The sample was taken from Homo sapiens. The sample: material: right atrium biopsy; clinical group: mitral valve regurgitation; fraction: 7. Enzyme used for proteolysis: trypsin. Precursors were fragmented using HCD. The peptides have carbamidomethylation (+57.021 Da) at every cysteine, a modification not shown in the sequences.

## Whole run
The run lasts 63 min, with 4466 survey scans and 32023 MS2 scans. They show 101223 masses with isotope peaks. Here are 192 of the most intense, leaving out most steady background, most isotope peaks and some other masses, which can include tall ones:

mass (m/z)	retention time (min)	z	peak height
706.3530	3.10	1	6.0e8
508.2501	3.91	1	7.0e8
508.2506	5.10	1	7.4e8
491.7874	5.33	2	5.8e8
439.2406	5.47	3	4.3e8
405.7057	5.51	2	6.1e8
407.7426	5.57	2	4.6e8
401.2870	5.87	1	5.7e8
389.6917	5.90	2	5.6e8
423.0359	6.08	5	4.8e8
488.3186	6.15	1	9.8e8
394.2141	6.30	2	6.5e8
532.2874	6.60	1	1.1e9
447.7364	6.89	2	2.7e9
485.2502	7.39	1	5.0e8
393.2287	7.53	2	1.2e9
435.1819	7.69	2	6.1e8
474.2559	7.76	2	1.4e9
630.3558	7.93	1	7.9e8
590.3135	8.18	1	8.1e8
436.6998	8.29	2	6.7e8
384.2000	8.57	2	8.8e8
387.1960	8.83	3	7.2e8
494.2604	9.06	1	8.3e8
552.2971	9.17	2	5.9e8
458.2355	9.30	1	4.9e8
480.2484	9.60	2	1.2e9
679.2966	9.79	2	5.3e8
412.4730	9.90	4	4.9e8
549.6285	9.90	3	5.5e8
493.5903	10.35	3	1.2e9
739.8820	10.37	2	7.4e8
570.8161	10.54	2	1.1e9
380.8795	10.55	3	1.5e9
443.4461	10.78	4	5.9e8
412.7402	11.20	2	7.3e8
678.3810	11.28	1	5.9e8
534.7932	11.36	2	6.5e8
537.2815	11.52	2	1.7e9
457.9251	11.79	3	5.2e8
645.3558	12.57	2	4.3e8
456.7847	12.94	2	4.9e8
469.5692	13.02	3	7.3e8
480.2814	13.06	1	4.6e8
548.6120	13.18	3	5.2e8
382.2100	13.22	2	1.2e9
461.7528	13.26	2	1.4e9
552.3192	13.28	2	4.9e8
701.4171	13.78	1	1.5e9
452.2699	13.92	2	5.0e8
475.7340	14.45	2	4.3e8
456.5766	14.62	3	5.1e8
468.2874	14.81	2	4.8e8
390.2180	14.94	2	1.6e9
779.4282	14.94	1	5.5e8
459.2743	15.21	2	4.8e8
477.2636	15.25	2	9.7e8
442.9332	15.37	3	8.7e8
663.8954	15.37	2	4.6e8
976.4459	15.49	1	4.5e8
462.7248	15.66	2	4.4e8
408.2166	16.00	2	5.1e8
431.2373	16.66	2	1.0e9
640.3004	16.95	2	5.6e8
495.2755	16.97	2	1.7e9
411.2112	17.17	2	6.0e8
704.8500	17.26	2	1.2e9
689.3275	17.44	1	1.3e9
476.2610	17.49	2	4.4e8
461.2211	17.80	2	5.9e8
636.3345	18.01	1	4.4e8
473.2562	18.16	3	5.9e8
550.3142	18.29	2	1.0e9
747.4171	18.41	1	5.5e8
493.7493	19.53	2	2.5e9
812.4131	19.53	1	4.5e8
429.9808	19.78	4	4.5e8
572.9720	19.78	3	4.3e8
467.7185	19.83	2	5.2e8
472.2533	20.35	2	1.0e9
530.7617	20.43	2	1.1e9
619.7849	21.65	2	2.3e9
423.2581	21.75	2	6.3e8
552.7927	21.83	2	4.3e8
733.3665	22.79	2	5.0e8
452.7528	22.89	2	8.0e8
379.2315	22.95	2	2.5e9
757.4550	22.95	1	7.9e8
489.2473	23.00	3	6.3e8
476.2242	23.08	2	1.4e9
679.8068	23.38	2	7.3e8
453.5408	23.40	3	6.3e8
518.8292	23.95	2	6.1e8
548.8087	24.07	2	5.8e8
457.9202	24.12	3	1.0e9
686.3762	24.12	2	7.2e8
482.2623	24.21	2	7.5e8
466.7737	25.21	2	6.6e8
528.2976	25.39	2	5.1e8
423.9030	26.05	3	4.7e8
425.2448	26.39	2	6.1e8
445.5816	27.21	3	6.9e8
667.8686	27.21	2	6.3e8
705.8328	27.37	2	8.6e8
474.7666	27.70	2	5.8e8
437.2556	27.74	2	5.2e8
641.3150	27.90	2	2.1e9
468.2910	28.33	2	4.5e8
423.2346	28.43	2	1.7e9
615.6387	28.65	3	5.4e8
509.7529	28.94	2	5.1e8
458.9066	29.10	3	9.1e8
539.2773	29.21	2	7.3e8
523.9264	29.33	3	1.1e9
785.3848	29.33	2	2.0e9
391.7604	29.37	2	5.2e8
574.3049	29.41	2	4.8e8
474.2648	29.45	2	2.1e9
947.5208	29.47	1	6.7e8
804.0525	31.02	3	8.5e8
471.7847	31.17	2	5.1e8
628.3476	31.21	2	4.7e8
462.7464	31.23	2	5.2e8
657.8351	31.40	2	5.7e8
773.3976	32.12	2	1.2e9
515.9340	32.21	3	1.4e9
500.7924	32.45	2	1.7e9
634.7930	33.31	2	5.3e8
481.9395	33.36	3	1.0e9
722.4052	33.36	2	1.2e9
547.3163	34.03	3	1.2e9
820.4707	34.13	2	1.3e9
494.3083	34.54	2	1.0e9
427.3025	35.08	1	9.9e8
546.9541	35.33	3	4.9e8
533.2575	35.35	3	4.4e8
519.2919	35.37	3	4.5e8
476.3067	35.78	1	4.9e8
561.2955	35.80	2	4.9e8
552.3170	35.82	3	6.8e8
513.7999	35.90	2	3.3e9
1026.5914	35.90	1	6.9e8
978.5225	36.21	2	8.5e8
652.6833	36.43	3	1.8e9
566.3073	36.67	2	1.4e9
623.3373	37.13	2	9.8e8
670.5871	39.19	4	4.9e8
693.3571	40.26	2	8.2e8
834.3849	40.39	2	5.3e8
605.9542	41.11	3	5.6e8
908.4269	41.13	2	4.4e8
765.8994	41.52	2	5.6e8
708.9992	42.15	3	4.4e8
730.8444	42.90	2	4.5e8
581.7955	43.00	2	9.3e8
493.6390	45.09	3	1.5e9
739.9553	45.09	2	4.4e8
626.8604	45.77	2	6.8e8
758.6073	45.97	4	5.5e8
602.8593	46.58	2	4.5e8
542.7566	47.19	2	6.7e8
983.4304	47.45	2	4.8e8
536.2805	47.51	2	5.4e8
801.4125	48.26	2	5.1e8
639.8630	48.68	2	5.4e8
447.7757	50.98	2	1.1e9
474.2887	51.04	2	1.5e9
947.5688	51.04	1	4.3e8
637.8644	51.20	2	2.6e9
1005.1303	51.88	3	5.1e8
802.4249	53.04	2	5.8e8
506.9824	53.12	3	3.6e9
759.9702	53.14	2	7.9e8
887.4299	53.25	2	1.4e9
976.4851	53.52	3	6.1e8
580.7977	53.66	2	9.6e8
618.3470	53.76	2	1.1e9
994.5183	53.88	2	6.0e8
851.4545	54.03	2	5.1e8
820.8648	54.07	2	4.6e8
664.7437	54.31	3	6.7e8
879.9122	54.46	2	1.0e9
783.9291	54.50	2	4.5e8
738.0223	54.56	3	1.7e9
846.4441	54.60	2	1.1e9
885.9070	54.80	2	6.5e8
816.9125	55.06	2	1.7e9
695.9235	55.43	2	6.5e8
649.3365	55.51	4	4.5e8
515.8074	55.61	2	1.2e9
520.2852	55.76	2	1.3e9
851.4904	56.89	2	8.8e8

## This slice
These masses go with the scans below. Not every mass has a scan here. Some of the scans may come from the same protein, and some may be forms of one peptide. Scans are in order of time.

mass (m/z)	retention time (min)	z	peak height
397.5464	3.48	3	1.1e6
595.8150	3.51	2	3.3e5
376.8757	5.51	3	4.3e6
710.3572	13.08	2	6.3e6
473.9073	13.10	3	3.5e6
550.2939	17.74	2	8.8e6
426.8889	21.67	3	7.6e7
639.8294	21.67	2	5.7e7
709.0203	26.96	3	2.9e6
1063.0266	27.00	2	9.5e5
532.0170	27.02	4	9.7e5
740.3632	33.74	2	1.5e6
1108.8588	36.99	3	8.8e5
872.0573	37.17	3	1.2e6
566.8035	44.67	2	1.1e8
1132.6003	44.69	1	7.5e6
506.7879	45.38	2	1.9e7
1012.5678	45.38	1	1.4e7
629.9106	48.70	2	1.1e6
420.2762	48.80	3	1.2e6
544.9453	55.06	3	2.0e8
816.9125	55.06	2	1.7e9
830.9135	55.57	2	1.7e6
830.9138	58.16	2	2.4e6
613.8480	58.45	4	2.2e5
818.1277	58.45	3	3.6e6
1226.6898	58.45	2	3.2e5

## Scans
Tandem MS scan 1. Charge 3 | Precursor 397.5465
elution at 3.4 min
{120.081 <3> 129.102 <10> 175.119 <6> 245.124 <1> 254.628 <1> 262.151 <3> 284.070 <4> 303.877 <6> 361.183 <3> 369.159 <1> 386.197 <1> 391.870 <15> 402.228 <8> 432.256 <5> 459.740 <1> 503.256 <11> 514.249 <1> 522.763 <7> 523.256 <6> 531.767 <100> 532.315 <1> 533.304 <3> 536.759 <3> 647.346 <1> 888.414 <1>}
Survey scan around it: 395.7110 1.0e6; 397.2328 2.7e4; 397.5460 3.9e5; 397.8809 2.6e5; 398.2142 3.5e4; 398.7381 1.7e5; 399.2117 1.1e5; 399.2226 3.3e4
Peak labels: y1 175.119, y2 262.151, y4 432.256, y5 533.304, y6 647.346, y7 2+ 402.228, y8 2+ 459.740, y9 2+ 503.256, y10 2+ 531.767, y2-NH3 245.124, y10-H2O 2+ 522.763, y10-NH3 2+ 523.256, prec-NH3 3+ 391.870
Plausible peptides:
#1 KGSDRNTGLSR - 99%

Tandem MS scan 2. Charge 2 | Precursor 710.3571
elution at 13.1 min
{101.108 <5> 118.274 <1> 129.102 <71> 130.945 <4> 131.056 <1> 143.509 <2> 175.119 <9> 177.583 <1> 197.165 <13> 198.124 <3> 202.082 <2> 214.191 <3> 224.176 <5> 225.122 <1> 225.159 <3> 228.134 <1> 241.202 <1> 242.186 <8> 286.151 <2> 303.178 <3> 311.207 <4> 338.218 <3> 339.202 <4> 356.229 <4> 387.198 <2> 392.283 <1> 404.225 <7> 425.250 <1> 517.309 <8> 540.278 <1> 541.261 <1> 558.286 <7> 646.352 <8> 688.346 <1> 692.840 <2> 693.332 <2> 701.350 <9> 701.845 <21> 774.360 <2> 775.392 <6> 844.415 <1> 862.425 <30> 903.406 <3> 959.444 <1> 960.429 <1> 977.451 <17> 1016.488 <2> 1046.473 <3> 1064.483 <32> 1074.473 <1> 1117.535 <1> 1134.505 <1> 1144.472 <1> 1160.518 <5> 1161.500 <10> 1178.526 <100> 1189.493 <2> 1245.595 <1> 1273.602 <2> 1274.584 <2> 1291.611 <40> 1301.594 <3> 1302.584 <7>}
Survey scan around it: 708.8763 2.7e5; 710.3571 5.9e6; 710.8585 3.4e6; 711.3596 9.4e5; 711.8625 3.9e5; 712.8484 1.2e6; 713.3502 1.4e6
Peak labels: y1 175.119, y2 303.178, y3 404.225, y4 517.309, y5 646.352, y6 775.392, y7 862.425, y8 977.451, y9 1064.483, y10 1178.526, y11 1291.611, b2 242.186, b3 356.229, b5 558.286, b7 774.360, b8 903.406, b9 1016.488, b10 1117.535, b11 1245.595, y2-NH3 286.151, y3-NH3 387.198, y7-H2O 844.415, y8-H2O 959.444, y8-NH3 960.429, y9-H2O 1046.473, y10-H2O 1160.518, y10-NH3 1161.500, y11-H2O 1273.602, y11-NH3 1274.584, b2-H2O 224.176, b2-NH3 225.159, b3-H2O 338.218, b3-NH3 339.202, b4-H2O 425.250, b5-H2O 540.278, b5-NH3 541.261, a1 101.108, a2 214.191, prec-H2O 2+ 701.350, prec-NH3 2+ 701.845, int NS 202.082, int IN 228.134
Plausible peptides:
#1 KINSDSEELTQR - 99%

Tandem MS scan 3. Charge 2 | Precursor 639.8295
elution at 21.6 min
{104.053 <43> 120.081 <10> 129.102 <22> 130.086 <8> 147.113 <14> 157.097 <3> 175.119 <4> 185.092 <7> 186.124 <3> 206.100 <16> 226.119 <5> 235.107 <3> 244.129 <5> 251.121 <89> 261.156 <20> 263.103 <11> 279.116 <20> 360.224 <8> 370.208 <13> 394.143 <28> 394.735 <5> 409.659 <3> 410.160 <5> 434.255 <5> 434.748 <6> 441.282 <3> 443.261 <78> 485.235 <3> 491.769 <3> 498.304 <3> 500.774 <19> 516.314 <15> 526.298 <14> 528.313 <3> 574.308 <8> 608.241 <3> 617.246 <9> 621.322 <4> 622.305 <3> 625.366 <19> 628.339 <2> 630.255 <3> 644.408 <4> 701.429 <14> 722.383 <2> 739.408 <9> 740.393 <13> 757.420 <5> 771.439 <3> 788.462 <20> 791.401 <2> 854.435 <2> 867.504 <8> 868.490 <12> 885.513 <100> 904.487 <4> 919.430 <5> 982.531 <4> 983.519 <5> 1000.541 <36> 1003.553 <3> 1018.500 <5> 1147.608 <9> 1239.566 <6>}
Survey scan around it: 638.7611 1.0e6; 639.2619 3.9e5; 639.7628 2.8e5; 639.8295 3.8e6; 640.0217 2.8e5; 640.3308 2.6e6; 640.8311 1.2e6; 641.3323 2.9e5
Peak labels: y1 147.113, y2 261.156, y3 360.224, y5 516.314, y6 644.408, y7 701.429, y8 788.462, y8 2+ 394.735, y9 885.513, y9 2+ 443.261, y10 1000.541, y10 2+ 500.774, y11 1147.608, y11 2+ 574.308, b2 279.116, b3 394.143, b9 919.430, b10 1018.500, y1-H2O 129.102, y1-NH3 130.086, y2-NH3 244.129, y4-H2O 441.282, y8-NH3 771.439, y9-H2O 867.504, y9-NH3 868.490, y9-H2O 2+ 434.255, y9-NH3 2+ 434.748, y10-H2O 982.531, y10-NH3 983.519, y10-H2O 2+ 491.769, a2 251.121, int GV 157.097, int PS 185.092, int GK 186.124, int FD-CO 235.107, int FD 263.103, int PSGK 370.208, int PSGKGV 526.298, imm M 104.053, imm F 120.081
Plausible peptides:
#1 MFDPSGKGVVNK - 99%

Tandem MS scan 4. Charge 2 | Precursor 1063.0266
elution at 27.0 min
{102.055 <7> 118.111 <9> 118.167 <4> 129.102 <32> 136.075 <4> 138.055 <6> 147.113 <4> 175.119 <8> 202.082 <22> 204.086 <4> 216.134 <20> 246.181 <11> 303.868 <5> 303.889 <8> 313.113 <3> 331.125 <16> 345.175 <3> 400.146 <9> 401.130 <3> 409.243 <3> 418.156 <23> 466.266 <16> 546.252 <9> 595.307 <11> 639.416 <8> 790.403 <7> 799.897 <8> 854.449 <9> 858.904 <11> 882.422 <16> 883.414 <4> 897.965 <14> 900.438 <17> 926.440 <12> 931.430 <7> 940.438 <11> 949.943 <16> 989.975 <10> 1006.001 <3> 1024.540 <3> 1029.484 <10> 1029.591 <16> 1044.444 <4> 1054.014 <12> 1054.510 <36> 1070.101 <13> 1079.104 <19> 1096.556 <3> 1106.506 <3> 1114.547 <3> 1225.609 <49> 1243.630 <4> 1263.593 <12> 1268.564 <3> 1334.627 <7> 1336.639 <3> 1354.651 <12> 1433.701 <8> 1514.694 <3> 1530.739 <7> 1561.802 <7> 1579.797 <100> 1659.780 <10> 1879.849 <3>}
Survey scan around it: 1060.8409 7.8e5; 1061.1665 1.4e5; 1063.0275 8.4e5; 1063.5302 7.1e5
Peak labels: y1 147.113, y2 246.181, y3 409.243, y4 466.266, y5 595.307, y8 882.422, y9 1029.484, y11 1225.609, y12 1354.651, y14 1579.797, y14 2+ 790.403, y15 2+ 854.449, y16 2+ 897.965, y18 2+ 1006.001, b2 202.082, b3 331.125, b4 418.156, b5 546.252, b8 900.438, b10 1096.556, b11 1243.630, b14 1530.739, b15 1659.780, b16 2+ 858.904, b17 2+ 940.438, b18 2+ 989.975, y1-H2O 129.102, y12-H2O 1336.639, b3-H2O 313.113, b4-H2O 400.146, b4-NH3 401.130, b8-NH3 883.414, b17-H2O 2+ 931.430, prec-H2O 2+ 1054.014, prec-NH3 2+ 1054.510, int SK 216.134, int ESK 345.175, imm E 102.055, imm Y 136.075
Plausible peptides:
#1 NSESKPKEPVFSAEEGYVK - 99%

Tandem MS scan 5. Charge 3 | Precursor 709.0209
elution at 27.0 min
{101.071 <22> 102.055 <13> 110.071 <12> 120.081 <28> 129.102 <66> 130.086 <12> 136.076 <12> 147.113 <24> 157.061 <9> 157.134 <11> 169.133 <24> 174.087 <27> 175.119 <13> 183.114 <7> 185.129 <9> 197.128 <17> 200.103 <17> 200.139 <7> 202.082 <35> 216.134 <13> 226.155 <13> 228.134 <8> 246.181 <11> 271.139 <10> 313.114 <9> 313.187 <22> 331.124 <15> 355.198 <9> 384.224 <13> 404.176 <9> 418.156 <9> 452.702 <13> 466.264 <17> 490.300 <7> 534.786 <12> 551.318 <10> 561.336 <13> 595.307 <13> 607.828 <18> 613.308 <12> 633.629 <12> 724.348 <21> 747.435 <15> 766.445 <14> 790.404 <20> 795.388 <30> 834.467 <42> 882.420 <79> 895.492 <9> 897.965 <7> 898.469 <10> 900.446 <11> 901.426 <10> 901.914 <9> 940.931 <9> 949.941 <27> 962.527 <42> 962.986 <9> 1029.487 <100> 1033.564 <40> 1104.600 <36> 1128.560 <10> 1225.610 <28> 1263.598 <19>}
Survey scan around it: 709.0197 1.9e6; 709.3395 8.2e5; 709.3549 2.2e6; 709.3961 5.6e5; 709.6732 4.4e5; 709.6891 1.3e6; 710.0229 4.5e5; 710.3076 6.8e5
The same neutral mass as scan 4, at another charge and at about the same time. The peaks in common include scan 4's y2, y4, y5, y8, y9, y11, y14 2+ and y16 2+.
Peak labels: y1 147.113, y2 246.181, y4 466.264, y5 595.307, y6 724.348, y7 795.388, y8 882.420, y9 1029.487, y10 1128.560, y11 1225.610, y11 2+ 613.308, y14 2+ 790.404, y16 2+ 897.965, b2 202.082, b3 331.124, b4 418.156, b8 900.446, y1-H2O 129.102, y1-NH3 130.086, b3-H2O 313.114, a2 174.087, int PV-CO 169.133, int PV 197.128, int SK 216.134, int KP 226.155, int SKP 313.187, int PKE 355.198, int PKEPV 551.318, imm E 102.055, imm F 120.081, imm Y 136.076, y16 2+ iso1 898.469
Plausible peptides:
#1 NSESKPKEPVFSAEEGYVK - 99%

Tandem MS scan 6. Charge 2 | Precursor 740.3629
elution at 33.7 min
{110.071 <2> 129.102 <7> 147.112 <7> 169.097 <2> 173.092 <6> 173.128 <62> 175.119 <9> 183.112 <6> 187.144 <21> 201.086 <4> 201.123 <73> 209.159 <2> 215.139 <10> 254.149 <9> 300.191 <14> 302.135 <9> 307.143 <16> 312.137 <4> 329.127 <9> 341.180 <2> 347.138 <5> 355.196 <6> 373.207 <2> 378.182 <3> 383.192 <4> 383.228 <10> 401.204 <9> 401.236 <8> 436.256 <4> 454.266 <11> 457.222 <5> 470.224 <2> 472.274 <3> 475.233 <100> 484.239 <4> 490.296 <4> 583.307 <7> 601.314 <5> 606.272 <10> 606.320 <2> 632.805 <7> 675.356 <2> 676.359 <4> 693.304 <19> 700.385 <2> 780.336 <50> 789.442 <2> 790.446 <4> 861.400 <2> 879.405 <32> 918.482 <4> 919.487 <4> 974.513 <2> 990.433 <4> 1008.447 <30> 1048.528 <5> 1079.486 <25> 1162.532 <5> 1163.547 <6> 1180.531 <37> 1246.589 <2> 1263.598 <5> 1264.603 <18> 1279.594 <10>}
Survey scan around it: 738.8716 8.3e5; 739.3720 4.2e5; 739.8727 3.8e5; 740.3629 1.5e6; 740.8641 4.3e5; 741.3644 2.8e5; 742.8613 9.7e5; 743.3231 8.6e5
Peak labels: y1 147.112, y2 307.143, y3 378.182, y4 475.233, y5 606.272, y6 693.304, y7 780.336, y8 879.405, y9 1008.447, y10 1079.486, y11 1180.531, y12 1279.594, b2 201.123, b3 300.191, b4 401.236, b5 472.274, b6 601.314, b7 700.385, y1-H2O 129.102, y4-H2O 457.222, y8-H2O 861.400, y9-H2O 990.433, b2-H2O 183.112, b4-H2O 383.228, b5-H2O 454.266, b6-H2O 583.307, a2 173.128, int PA 169.097, int TA 173.092, int AE 201.086, int TAE 302.135, int PAC 329.127, int VTAE 401.204
Plausible peptides:
#1 SIVTAEVSSMPACK - 99%

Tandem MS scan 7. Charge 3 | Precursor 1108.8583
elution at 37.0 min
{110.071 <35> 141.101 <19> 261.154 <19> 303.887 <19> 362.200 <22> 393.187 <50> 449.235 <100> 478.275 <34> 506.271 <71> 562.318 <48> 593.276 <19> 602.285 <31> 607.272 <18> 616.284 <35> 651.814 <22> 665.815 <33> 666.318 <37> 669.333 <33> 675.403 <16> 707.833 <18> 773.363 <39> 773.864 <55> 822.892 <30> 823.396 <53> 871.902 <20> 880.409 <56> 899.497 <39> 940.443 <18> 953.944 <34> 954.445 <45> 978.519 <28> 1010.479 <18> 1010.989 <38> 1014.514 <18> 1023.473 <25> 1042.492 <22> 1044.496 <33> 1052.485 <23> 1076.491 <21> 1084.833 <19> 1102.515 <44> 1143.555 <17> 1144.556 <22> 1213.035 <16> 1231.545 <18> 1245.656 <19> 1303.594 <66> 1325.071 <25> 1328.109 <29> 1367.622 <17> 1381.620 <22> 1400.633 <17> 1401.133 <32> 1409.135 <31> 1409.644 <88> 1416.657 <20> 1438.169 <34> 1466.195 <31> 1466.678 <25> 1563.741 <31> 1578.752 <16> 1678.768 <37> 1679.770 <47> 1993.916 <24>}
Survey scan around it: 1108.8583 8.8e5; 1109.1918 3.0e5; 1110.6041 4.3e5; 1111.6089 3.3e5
Peak labels: y3 261.154, y4 362.200, y5 449.235, y6 562.318, y7 675.403, y9 899.497, y10 1014.514, y11 1143.555, y12 1303.594, y13 1416.657, y14 1563.741, y15 1678.768, y26 2+ 1409.135, b4 393.187, b5 506.271, b6 669.333, b12 1231.545, b12 2+ 616.284, b13 2+ 665.815, b15 2+ 773.363, b16 2+ 822.892, b17 2+ 880.409, b18 2+ 953.944, b19 2+ 1010.479, y14-NH3 2+ 773.864, y26-NH3 2+ 1400.633, b11-H2O 1076.491, b12-H2O 2+ 607.272, b17-NH3 2+ 871.902, a2 141.101, a5 478.275, prec-NH3 3+ 1102.515, imm H 110.071, b13 2+ iso1 666.318, b16 2+ iso1 823.396, b18 2+ iso1 954.445, b19 2+ iso1 1010.989, y11 iso1 1144.556, y26-NH3 2+ iso1 1401.133, y26 2+ iso1 1409.644, y15 iso1 1679.770
Plausible peptides:
#1 APSHIYGGHSSHVTNVDFLCEDSHLISTGGK with an M+2 precursor - 98%

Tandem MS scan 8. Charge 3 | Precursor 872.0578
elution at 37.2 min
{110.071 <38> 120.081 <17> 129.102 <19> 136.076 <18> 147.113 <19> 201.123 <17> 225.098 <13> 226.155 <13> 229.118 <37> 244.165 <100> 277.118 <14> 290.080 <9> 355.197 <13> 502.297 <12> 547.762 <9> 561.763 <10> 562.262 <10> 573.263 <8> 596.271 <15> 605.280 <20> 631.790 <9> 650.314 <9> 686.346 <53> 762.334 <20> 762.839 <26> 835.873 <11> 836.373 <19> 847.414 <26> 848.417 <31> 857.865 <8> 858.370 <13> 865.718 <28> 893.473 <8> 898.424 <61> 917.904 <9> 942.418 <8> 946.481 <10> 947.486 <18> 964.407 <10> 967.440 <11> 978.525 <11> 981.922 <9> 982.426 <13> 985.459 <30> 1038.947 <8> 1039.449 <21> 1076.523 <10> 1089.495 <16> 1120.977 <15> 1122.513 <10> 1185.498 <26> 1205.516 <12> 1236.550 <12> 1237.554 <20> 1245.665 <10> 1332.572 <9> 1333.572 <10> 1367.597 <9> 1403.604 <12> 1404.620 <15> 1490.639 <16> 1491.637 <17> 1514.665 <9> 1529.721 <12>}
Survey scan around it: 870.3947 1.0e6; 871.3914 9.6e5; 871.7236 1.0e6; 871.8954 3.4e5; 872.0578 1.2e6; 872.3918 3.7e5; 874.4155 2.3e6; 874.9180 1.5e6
Peak labels: y1 147.113, y2 244.165, y5 650.314, y7 942.418, y8 1089.495, y10 1332.572, y11 1403.604, y12 1490.639, y14 2+ 857.865, b5 573.263, b6 686.346, b8 898.424, b9 985.459, b10 1122.513, b10 2+ 561.763, b11 2+ 605.280, b14 2+ 762.334, b15 2+ 835.873, b17 2+ 981.922, b18 2+ 1038.947, y1-H2O 129.102, y2-H2O 226.155, y3-H2O 355.197, b9-H2O 967.440, b11-H2O 2+ 596.271, b12-H2O 2+ 631.790, prec-NH3 3+ 865.718, int SH 225.098, imm H 110.071, imm F 120.081, imm Y 136.076, b10 2+ iso1 562.262, b14 2+ iso1 762.839, b15 2+ iso1 836.373, y14 2+ iso1 858.370, b17 2+ iso1 982.426, b18 2+ iso1 1039.449, y10 iso1 1333.572, y12 iso1 1491.637
Plausible peptides:
#1 TRDEALPDSHSAQDFYENYEPK with an M+2 precursor - 99%

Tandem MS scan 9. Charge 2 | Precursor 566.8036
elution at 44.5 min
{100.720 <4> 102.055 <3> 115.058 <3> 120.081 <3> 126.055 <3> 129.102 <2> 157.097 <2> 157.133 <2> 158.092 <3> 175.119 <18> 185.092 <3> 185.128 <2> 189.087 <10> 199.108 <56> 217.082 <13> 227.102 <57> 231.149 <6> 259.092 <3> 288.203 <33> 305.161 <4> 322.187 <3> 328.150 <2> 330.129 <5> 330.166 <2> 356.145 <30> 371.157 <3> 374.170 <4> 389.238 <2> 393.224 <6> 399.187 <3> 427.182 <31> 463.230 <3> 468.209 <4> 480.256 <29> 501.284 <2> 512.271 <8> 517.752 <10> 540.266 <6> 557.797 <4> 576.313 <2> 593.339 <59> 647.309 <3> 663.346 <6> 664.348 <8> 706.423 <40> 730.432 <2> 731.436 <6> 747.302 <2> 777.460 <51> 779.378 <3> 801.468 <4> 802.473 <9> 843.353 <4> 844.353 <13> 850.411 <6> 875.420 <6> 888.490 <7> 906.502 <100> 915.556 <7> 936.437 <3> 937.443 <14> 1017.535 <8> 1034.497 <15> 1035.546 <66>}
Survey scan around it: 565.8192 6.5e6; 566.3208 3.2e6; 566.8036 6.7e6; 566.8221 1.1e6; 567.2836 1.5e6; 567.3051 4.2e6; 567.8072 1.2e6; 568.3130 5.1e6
Peak labels: y1 175.119, y2 322.187, y3 393.224, y4 480.256, y5 593.339, y6 706.423, y7 777.460, y7 2+ 389.238, y8 906.502, y9 1035.546, b2 227.102, b3 356.145, b4 427.182, b5 540.266, y1-NH3 158.092, y2-NH3 305.161, y4-NH3 463.230, y5-NH3 576.313, y8-H2O 888.490, y9-H2O 1017.535, a2 199.108, a3 328.150, a4 399.187, a5 512.271, prec-H2O 2+ 557.797, int AI-CO 157.133, int AI 185.128, int EE 259.092, int EEA 330.129, imm E 102.055, imm F 120.081
Plausible peptides:
#1 PEEAILSAFR - 99%

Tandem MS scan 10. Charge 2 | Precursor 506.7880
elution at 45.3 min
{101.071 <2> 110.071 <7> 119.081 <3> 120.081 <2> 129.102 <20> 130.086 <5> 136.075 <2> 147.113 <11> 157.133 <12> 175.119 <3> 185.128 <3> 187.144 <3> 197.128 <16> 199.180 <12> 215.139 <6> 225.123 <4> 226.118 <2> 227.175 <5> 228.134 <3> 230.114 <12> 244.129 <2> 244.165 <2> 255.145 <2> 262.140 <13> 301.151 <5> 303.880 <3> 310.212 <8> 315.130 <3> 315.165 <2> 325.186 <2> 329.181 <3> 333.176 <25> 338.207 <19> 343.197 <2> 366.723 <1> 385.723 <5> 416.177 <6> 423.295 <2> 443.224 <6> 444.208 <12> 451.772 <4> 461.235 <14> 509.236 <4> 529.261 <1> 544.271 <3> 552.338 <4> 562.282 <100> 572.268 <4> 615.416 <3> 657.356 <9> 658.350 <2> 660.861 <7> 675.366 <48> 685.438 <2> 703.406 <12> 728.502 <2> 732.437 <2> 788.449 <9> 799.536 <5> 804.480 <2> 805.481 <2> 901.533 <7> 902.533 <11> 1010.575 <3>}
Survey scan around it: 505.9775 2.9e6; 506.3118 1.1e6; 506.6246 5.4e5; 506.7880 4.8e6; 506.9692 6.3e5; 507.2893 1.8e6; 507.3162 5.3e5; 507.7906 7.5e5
Peak labels: y1 147.113, y2 262.140, y3 333.176, y4 461.235, y5 562.282, y6 675.366, y7 788.449, y8 901.533, b2 225.123, b3 338.207, b5 552.338, y1-H2O 129.102, y1-NH3 130.086, y2-H2O 244.129, y3-H2O 315.165, y4-H2O 443.224, y4-NH3 444.208, y5-H2O 544.271, y6-H2O 657.356, y6-H2O 2+ 329.181, y7-H2O 2+ 385.723, a2 197.128, a3 310.212, int LT-CO 187.144, int LL-CO 199.180, int LT 215.139, int LL 227.175, int TQ 230.114, int TQA 301.151, int QAD 315.130, int LTQ-H2O 325.186, int LTQ 343.197, int TQAD 416.177, imm Q 101.071
Plausible peptides:
#1 [Gln->pyro-Glu]-QLLLTQADK - 99%

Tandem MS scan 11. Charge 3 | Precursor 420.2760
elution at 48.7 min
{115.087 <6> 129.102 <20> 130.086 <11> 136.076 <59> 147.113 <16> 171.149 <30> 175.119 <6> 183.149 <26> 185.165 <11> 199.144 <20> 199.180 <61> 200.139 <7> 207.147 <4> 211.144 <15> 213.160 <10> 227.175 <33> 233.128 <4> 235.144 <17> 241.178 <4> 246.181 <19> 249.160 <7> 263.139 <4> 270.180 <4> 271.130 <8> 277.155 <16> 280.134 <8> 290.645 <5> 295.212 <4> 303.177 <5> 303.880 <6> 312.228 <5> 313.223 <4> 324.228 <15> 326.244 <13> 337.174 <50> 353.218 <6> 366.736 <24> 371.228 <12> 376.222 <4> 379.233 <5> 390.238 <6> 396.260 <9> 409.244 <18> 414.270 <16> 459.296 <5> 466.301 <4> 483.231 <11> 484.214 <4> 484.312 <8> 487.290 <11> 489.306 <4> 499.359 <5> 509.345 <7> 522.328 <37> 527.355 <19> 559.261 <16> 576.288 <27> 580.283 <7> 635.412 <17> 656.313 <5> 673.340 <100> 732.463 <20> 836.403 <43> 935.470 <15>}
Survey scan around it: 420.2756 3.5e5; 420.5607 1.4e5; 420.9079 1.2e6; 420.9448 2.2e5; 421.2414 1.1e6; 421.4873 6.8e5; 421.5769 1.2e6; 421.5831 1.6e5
Peak labels: y1 147.113, y2 246.181, y3 409.244, y4 522.328, y5 635.412, y6 732.463, y6 2+ 366.736, b2 200.139, b3 313.223, b4 414.270, b5 527.355, y1-H2O 129.102, y1-NH3 130.086, b3-H2O 295.212, b4-H2O 396.260, b5-H2O 509.345, a5 499.359, int IPI 324.228, int LYV 376.222, int ILY 390.238, int PILY 487.290, int ILYV 489.306, imm Y 136.076
Plausible peptides:
#1 AKLTIPILYVK - 99%

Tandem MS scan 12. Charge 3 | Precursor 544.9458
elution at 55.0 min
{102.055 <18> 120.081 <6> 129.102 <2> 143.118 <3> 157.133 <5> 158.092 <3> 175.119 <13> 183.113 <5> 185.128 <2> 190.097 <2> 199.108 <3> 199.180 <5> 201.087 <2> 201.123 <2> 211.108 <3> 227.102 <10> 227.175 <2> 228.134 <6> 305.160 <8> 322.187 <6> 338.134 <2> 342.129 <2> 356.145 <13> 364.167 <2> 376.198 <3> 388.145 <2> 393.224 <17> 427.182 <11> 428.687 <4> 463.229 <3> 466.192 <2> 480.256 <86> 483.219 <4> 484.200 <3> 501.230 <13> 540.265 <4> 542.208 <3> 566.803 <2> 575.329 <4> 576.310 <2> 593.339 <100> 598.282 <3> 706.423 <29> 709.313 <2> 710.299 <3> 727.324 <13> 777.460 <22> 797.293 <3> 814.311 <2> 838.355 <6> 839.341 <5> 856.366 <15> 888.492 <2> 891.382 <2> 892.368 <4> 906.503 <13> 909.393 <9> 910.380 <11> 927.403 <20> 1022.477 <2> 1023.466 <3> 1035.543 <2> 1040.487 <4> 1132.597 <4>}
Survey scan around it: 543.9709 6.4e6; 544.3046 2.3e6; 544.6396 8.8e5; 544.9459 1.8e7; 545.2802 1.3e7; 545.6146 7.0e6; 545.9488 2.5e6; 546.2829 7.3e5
Against scan 9, the neutral mass is about 500.22 Da heavier. Shared peaks include scan 9's y2, y3, y4, y5, y6, y7, y8 and y9. Shifted by that mass: that scan's b2 to 727.324 (b7 here), b3 to 856.366 (b8 here), b4 to 927.403 (b9 here), b5 to 1040.487 (b10 here).
Peak labels: y1 175.119, y2 322.187, y3 393.224, y4 480.256, y5 593.339, y6 706.423, y7 777.460, y8 906.503, y9 1035.543, y10 1132.597, y10 2+ 566.803, b2 228.134, b5 501.230, b6 598.282, b7 727.324, b8 856.366, b9 927.403, b10 1040.487, y1-NH3 158.092, y2-NH3 305.160, y3-NH3 376.198, y4-NH3 463.229, y5-H2O 575.329, y5-NH3 576.310, y8-H2O 888.492, b2-NH3 211.108, b5-H2O 483.219, b5-NH3 484.200, b7-H2O 709.313, b7-NH3 710.299, b8-H2O 838.355, b8-NH3 839.341, b9-H2O 909.393, b9-NH3 910.380, b10-H2O 1022.477, b10-NH3 1023.466, int AI-CO 157.133, int LS-H2O 183.113, int AI 185.128, int PE-CO 199.108, int IL-CO 199.180, int EA 201.087, int LS 201.123, int PE 227.102, int IL 227.175, int PEE-H2O 338.134, int DPE 342.129, int PEE 356.145, int NGTD 388.145, int PEEA 427.182, int PEEAI 540.265, imm E 102.055, imm F 120.081
Plausible peptides:
#1 LNGTDPEEAILSAFR - 99%

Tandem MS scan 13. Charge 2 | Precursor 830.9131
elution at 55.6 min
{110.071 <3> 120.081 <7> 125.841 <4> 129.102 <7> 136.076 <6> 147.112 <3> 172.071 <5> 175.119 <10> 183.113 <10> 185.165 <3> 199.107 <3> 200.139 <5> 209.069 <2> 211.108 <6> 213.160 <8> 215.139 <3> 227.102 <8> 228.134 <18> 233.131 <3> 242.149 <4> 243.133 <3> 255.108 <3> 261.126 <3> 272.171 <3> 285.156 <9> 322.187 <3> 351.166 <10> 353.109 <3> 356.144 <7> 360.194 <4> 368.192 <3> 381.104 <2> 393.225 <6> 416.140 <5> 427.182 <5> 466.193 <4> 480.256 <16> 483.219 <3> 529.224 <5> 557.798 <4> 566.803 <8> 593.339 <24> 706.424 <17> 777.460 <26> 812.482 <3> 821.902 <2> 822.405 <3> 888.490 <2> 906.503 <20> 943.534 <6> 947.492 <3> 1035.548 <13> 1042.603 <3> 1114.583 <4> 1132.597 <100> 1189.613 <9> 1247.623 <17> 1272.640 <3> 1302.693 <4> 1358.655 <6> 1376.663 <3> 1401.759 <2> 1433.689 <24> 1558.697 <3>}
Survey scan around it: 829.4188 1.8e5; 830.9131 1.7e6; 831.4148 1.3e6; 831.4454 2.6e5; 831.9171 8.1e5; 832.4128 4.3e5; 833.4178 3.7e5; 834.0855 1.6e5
Against scan 12, this peptide measures about 28.00 Da heavier. Recurring here: scan 12's y4, y5, y6, y7, y8, y9, y10 and y10 2+. Moved by the same mass: scan 12's b5 to 529.224.
Peak labels: y1 175.119, y2 322.187, y3 393.225, y4 480.256, y5 593.339, y6 706.424, y7 777.460, y8 906.503, y9 1035.548, y10 1132.597, y10 2+ 566.803, y11 1247.623, y12 1376.663, y13 1433.689, b2 228.134, b3 285.156, b5 529.224, y8-H2O 888.490, y10-H2O 1114.583, y10-H2O 2+ 557.798, y12-H2O 1358.655, b2-NH3 211.108, a2 200.139, prec-H2O 2+ 821.902, prec-NH3 2+ 822.405, int NG 172.071, int PE-CO 199.107, int PE 227.102, int PEE 356.144, int NGT[Formyl]D 416.140, int PEEA 427.182, imm F 120.081
Plausible peptides:
#1 LNGT[Formyl]DPEEAILSAFR - 90%

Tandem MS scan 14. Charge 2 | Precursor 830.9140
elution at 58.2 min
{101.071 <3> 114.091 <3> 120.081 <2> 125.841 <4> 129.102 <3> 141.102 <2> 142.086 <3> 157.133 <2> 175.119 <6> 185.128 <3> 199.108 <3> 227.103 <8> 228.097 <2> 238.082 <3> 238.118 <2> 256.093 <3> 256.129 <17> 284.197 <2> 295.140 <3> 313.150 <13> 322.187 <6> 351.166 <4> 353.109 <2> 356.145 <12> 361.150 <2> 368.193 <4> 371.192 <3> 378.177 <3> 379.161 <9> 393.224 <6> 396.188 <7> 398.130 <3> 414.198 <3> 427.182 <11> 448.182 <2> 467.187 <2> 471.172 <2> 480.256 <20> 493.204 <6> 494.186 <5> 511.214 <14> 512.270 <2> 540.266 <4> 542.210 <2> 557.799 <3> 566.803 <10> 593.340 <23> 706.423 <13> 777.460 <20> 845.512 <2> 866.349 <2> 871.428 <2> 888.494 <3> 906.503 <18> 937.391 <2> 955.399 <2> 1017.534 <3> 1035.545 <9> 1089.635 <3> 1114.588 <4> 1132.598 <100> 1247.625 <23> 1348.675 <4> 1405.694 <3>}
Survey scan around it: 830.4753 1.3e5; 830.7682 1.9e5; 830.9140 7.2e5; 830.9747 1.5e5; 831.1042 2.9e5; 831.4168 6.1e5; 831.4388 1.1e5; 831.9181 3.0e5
The same precursor as scan 13, but 3 min later. A modification may sit on another residue here, which would move the fragments between the two sites. The peaks in common include that scan's y5, y6, y7, y8, y9, y10, y10 2+ and y11.
Peak labels: y1 175.119, y2 322.187, y3 393.224, y4 480.256, y5 593.340, y6 706.423, y7 777.460, y8 906.503, y9 1035.545, y10 1132.598, y10 2+ 566.803, y11 1247.625, y12 1348.675, y13 1405.694, b1 142.086, b2 256.129, b3 313.150, b4 414.198, b9 955.399, y8-H2O 888.494, y9-H2O 1017.534, y10-H2O 1114.588, y10-H2O 2+ 557.799, b2-H2O 238.118, b3-H2O 295.140, b4-H2O 396.188, b5-H2O 511.214, b8-H2O 866.349, b9-H2O 937.391, a1 114.091, int AI-CO 157.133, int AI 185.128, int PE-CO 199.108, int PE 227.103, int PEE 356.145, int PEEA 427.182, int DPEE 471.172, int PEEAI 540.266, imm F 120.081
Plausible peptides:
#1 [Formyl]-LNGTDPEEAILSAFR - 80%

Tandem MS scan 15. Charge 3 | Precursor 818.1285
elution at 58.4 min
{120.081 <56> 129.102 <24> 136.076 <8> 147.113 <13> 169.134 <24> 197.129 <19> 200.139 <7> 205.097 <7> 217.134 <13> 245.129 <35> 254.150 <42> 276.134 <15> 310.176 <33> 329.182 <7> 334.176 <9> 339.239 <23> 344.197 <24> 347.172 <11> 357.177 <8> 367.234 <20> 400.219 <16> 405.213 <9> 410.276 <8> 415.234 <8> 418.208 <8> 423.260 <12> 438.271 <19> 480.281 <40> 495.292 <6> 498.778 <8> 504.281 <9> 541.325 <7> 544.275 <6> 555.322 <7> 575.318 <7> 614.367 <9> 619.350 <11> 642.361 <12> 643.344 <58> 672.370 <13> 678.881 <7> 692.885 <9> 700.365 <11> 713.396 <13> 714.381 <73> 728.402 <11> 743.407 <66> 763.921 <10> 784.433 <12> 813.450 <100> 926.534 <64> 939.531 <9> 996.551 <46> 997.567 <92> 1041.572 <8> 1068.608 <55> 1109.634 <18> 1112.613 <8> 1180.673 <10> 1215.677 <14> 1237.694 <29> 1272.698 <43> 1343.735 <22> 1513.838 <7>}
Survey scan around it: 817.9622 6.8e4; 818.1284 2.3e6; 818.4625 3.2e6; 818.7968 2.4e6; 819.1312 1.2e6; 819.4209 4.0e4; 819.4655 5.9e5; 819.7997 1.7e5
Peak labels: y1 147.113, y2 310.176, y3 423.260, y4 480.281, y5 643.344, y6 714.381, y7 813.450, y8 926.534, y9 997.567, y10 1068.608, y11 1215.677, y12 1272.698, y13 1343.735, y13 2+ 672.370, y15 1513.838, b2 200.139, b3 329.182, b4 400.219, b7 743.407, b9 939.531, b10 996.551, b10 2+ 498.778, b11 1109.634, b11 2+ 555.322, b12 1180.673, b13 1237.694, b13 2+ 619.350, b14 2+ 692.885, b15 2+ 728.402, b16 2+ 763.921, y1-H2O 129.102, int VP-CO 169.134, int VP 197.129, int GF 205.097, int PF-CO 217.134, int PF 245.129, int PVG 254.150, int AGF 276.134, int VAY 334.176, int PFV 344.197, int AGFA 347.172, int PVGI 367.234, int AYGL 405.213, int APFV 415.234, int PVGIA 438.271, int PVGIAG 495.292, imm F 120.081, imm Y 136.076
Plausible peptides:
#1 AKEAPFVPVGIAGFAAIVAYGLYK - 99%

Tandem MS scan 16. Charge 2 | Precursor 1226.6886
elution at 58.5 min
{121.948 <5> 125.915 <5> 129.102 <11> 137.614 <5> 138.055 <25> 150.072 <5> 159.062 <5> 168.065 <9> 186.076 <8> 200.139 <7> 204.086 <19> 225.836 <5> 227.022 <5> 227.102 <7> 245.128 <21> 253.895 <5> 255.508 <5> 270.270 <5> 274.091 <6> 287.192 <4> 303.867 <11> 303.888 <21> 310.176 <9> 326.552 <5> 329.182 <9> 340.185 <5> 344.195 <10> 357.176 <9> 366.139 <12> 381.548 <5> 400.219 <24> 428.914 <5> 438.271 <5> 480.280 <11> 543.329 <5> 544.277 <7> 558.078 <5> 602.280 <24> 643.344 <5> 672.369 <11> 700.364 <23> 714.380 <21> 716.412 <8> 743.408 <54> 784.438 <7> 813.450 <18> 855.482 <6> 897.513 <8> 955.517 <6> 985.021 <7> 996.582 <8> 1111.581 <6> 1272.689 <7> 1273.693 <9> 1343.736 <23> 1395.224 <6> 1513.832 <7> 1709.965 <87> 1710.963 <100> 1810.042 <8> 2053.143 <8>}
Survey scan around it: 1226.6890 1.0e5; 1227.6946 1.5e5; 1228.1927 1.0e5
Same neutral mass as scan 15, at another charge and at about the same time. The peaks in common include that scan's y4, y5, y6, y7, y12, y13, y13 2+ and y15.
Peak labels: y2 310.176, y4 480.280, y5 643.344, y6 714.380, y7 813.450, y12 1272.689, y13 1343.736, y13 2+ 672.369, y15 1513.832, y17 1709.965, y17 2+ 855.482, y20 2053.143, b2 200.139, b3 329.182, b4 400.219, b7 743.408, b19 1810.042, y1-H2O 129.102, int PFV 344.195, int PVGIA 438.271, y12 iso1 1273.693, y17 iso1 1710.963
Plausible peptides:
#1 AKEAPFVPVGIAGFAAIVAYGLYK - 99%

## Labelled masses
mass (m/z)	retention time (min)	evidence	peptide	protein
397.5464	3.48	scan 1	KGSDRNTGLSR	LMOD1
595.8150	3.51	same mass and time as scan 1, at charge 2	KGSDRNTGLSR	LMOD1
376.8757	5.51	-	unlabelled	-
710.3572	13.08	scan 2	KINSDSEELTQR	UTRN
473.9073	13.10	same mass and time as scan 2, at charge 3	KINSDSEELTQR	UTRN
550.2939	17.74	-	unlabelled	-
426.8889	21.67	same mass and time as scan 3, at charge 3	MFDPSGKGVVNK	MYL7
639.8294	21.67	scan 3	MFDPSGKGVVNK	MYL7
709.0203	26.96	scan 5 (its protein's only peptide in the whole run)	NSESKPKEPVFSAEEGYVK	EML1 (rests on one peptide)
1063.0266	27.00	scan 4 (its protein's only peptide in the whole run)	NSESKPKEPVFSAEEGYVK	EML1 (rests on one peptide)
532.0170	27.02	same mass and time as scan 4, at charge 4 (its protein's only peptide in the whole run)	NSESKPKEPVFSAEEGYVK	EML1 (rests on one peptide)
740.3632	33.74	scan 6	SIVTAEVSSMPACK	TRAPPC6B
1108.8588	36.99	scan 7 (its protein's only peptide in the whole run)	APSHIYGGHSSHVTNVDFLCEDSHLISTGGK with an M+2 precursor	EML1 (rests on one peptide)
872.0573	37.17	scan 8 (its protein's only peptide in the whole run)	TRDEALPDSHSAQDFYENYEPK with an M+2 precursor	PHKG1 (rests on one peptide)
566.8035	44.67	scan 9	PEEAILSAFR	MYL7
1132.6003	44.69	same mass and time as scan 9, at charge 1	PEEAILSAFR	MYL7
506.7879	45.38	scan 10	[Gln->pyro-Glu]-QLLLTQADK	MYL7
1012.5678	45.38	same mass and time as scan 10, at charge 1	[Gln->pyro-Glu]-QLLLTQADK	MYL7
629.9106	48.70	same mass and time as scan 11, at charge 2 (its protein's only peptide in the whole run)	AKLTIPILYVK	GSK3A (rests on one peptide)
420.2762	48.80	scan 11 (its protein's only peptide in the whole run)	AKLTIPILYVK	GSK3A (rests on one peptide)
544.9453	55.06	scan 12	LNGTDPEEAILSAFR	MYL7
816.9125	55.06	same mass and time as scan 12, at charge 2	LNGTDPEEAILSAFR	MYL7
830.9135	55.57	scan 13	LNGT[Formyl]DPEEAILSAFR	MYL7
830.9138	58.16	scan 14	[Formyl]-LNGTDPEEAILSAFR (uncertain)	MYL7, if the peptide is right
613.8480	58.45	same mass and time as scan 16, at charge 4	AKEAPFVPVGIAGFAAIVAYGLYK	HIGD1A
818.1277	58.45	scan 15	AKEAPFVPVGIAGFAAIVAYGLYK	HIGD1A
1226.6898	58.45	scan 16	AKEAPFVPVGIAGFAAIVAYGLYK	HIGD1A

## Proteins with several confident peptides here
- Scans 3, 9, 10, 12 and 13: 4 peptides of Myosin regulatory light chain 2, atrial isoform (MYL7, Q01449). These scans cover residues 98-124 and 129-137 of its 175 residues. Scan 14 may belong here too.
- Scans 4, 5 and 7: 2 peptides of Echinoderm microtubule-associated protein-like 1 (EML1, O00423). These scans cover residues 170-188 and 775-805 of its 815 residues.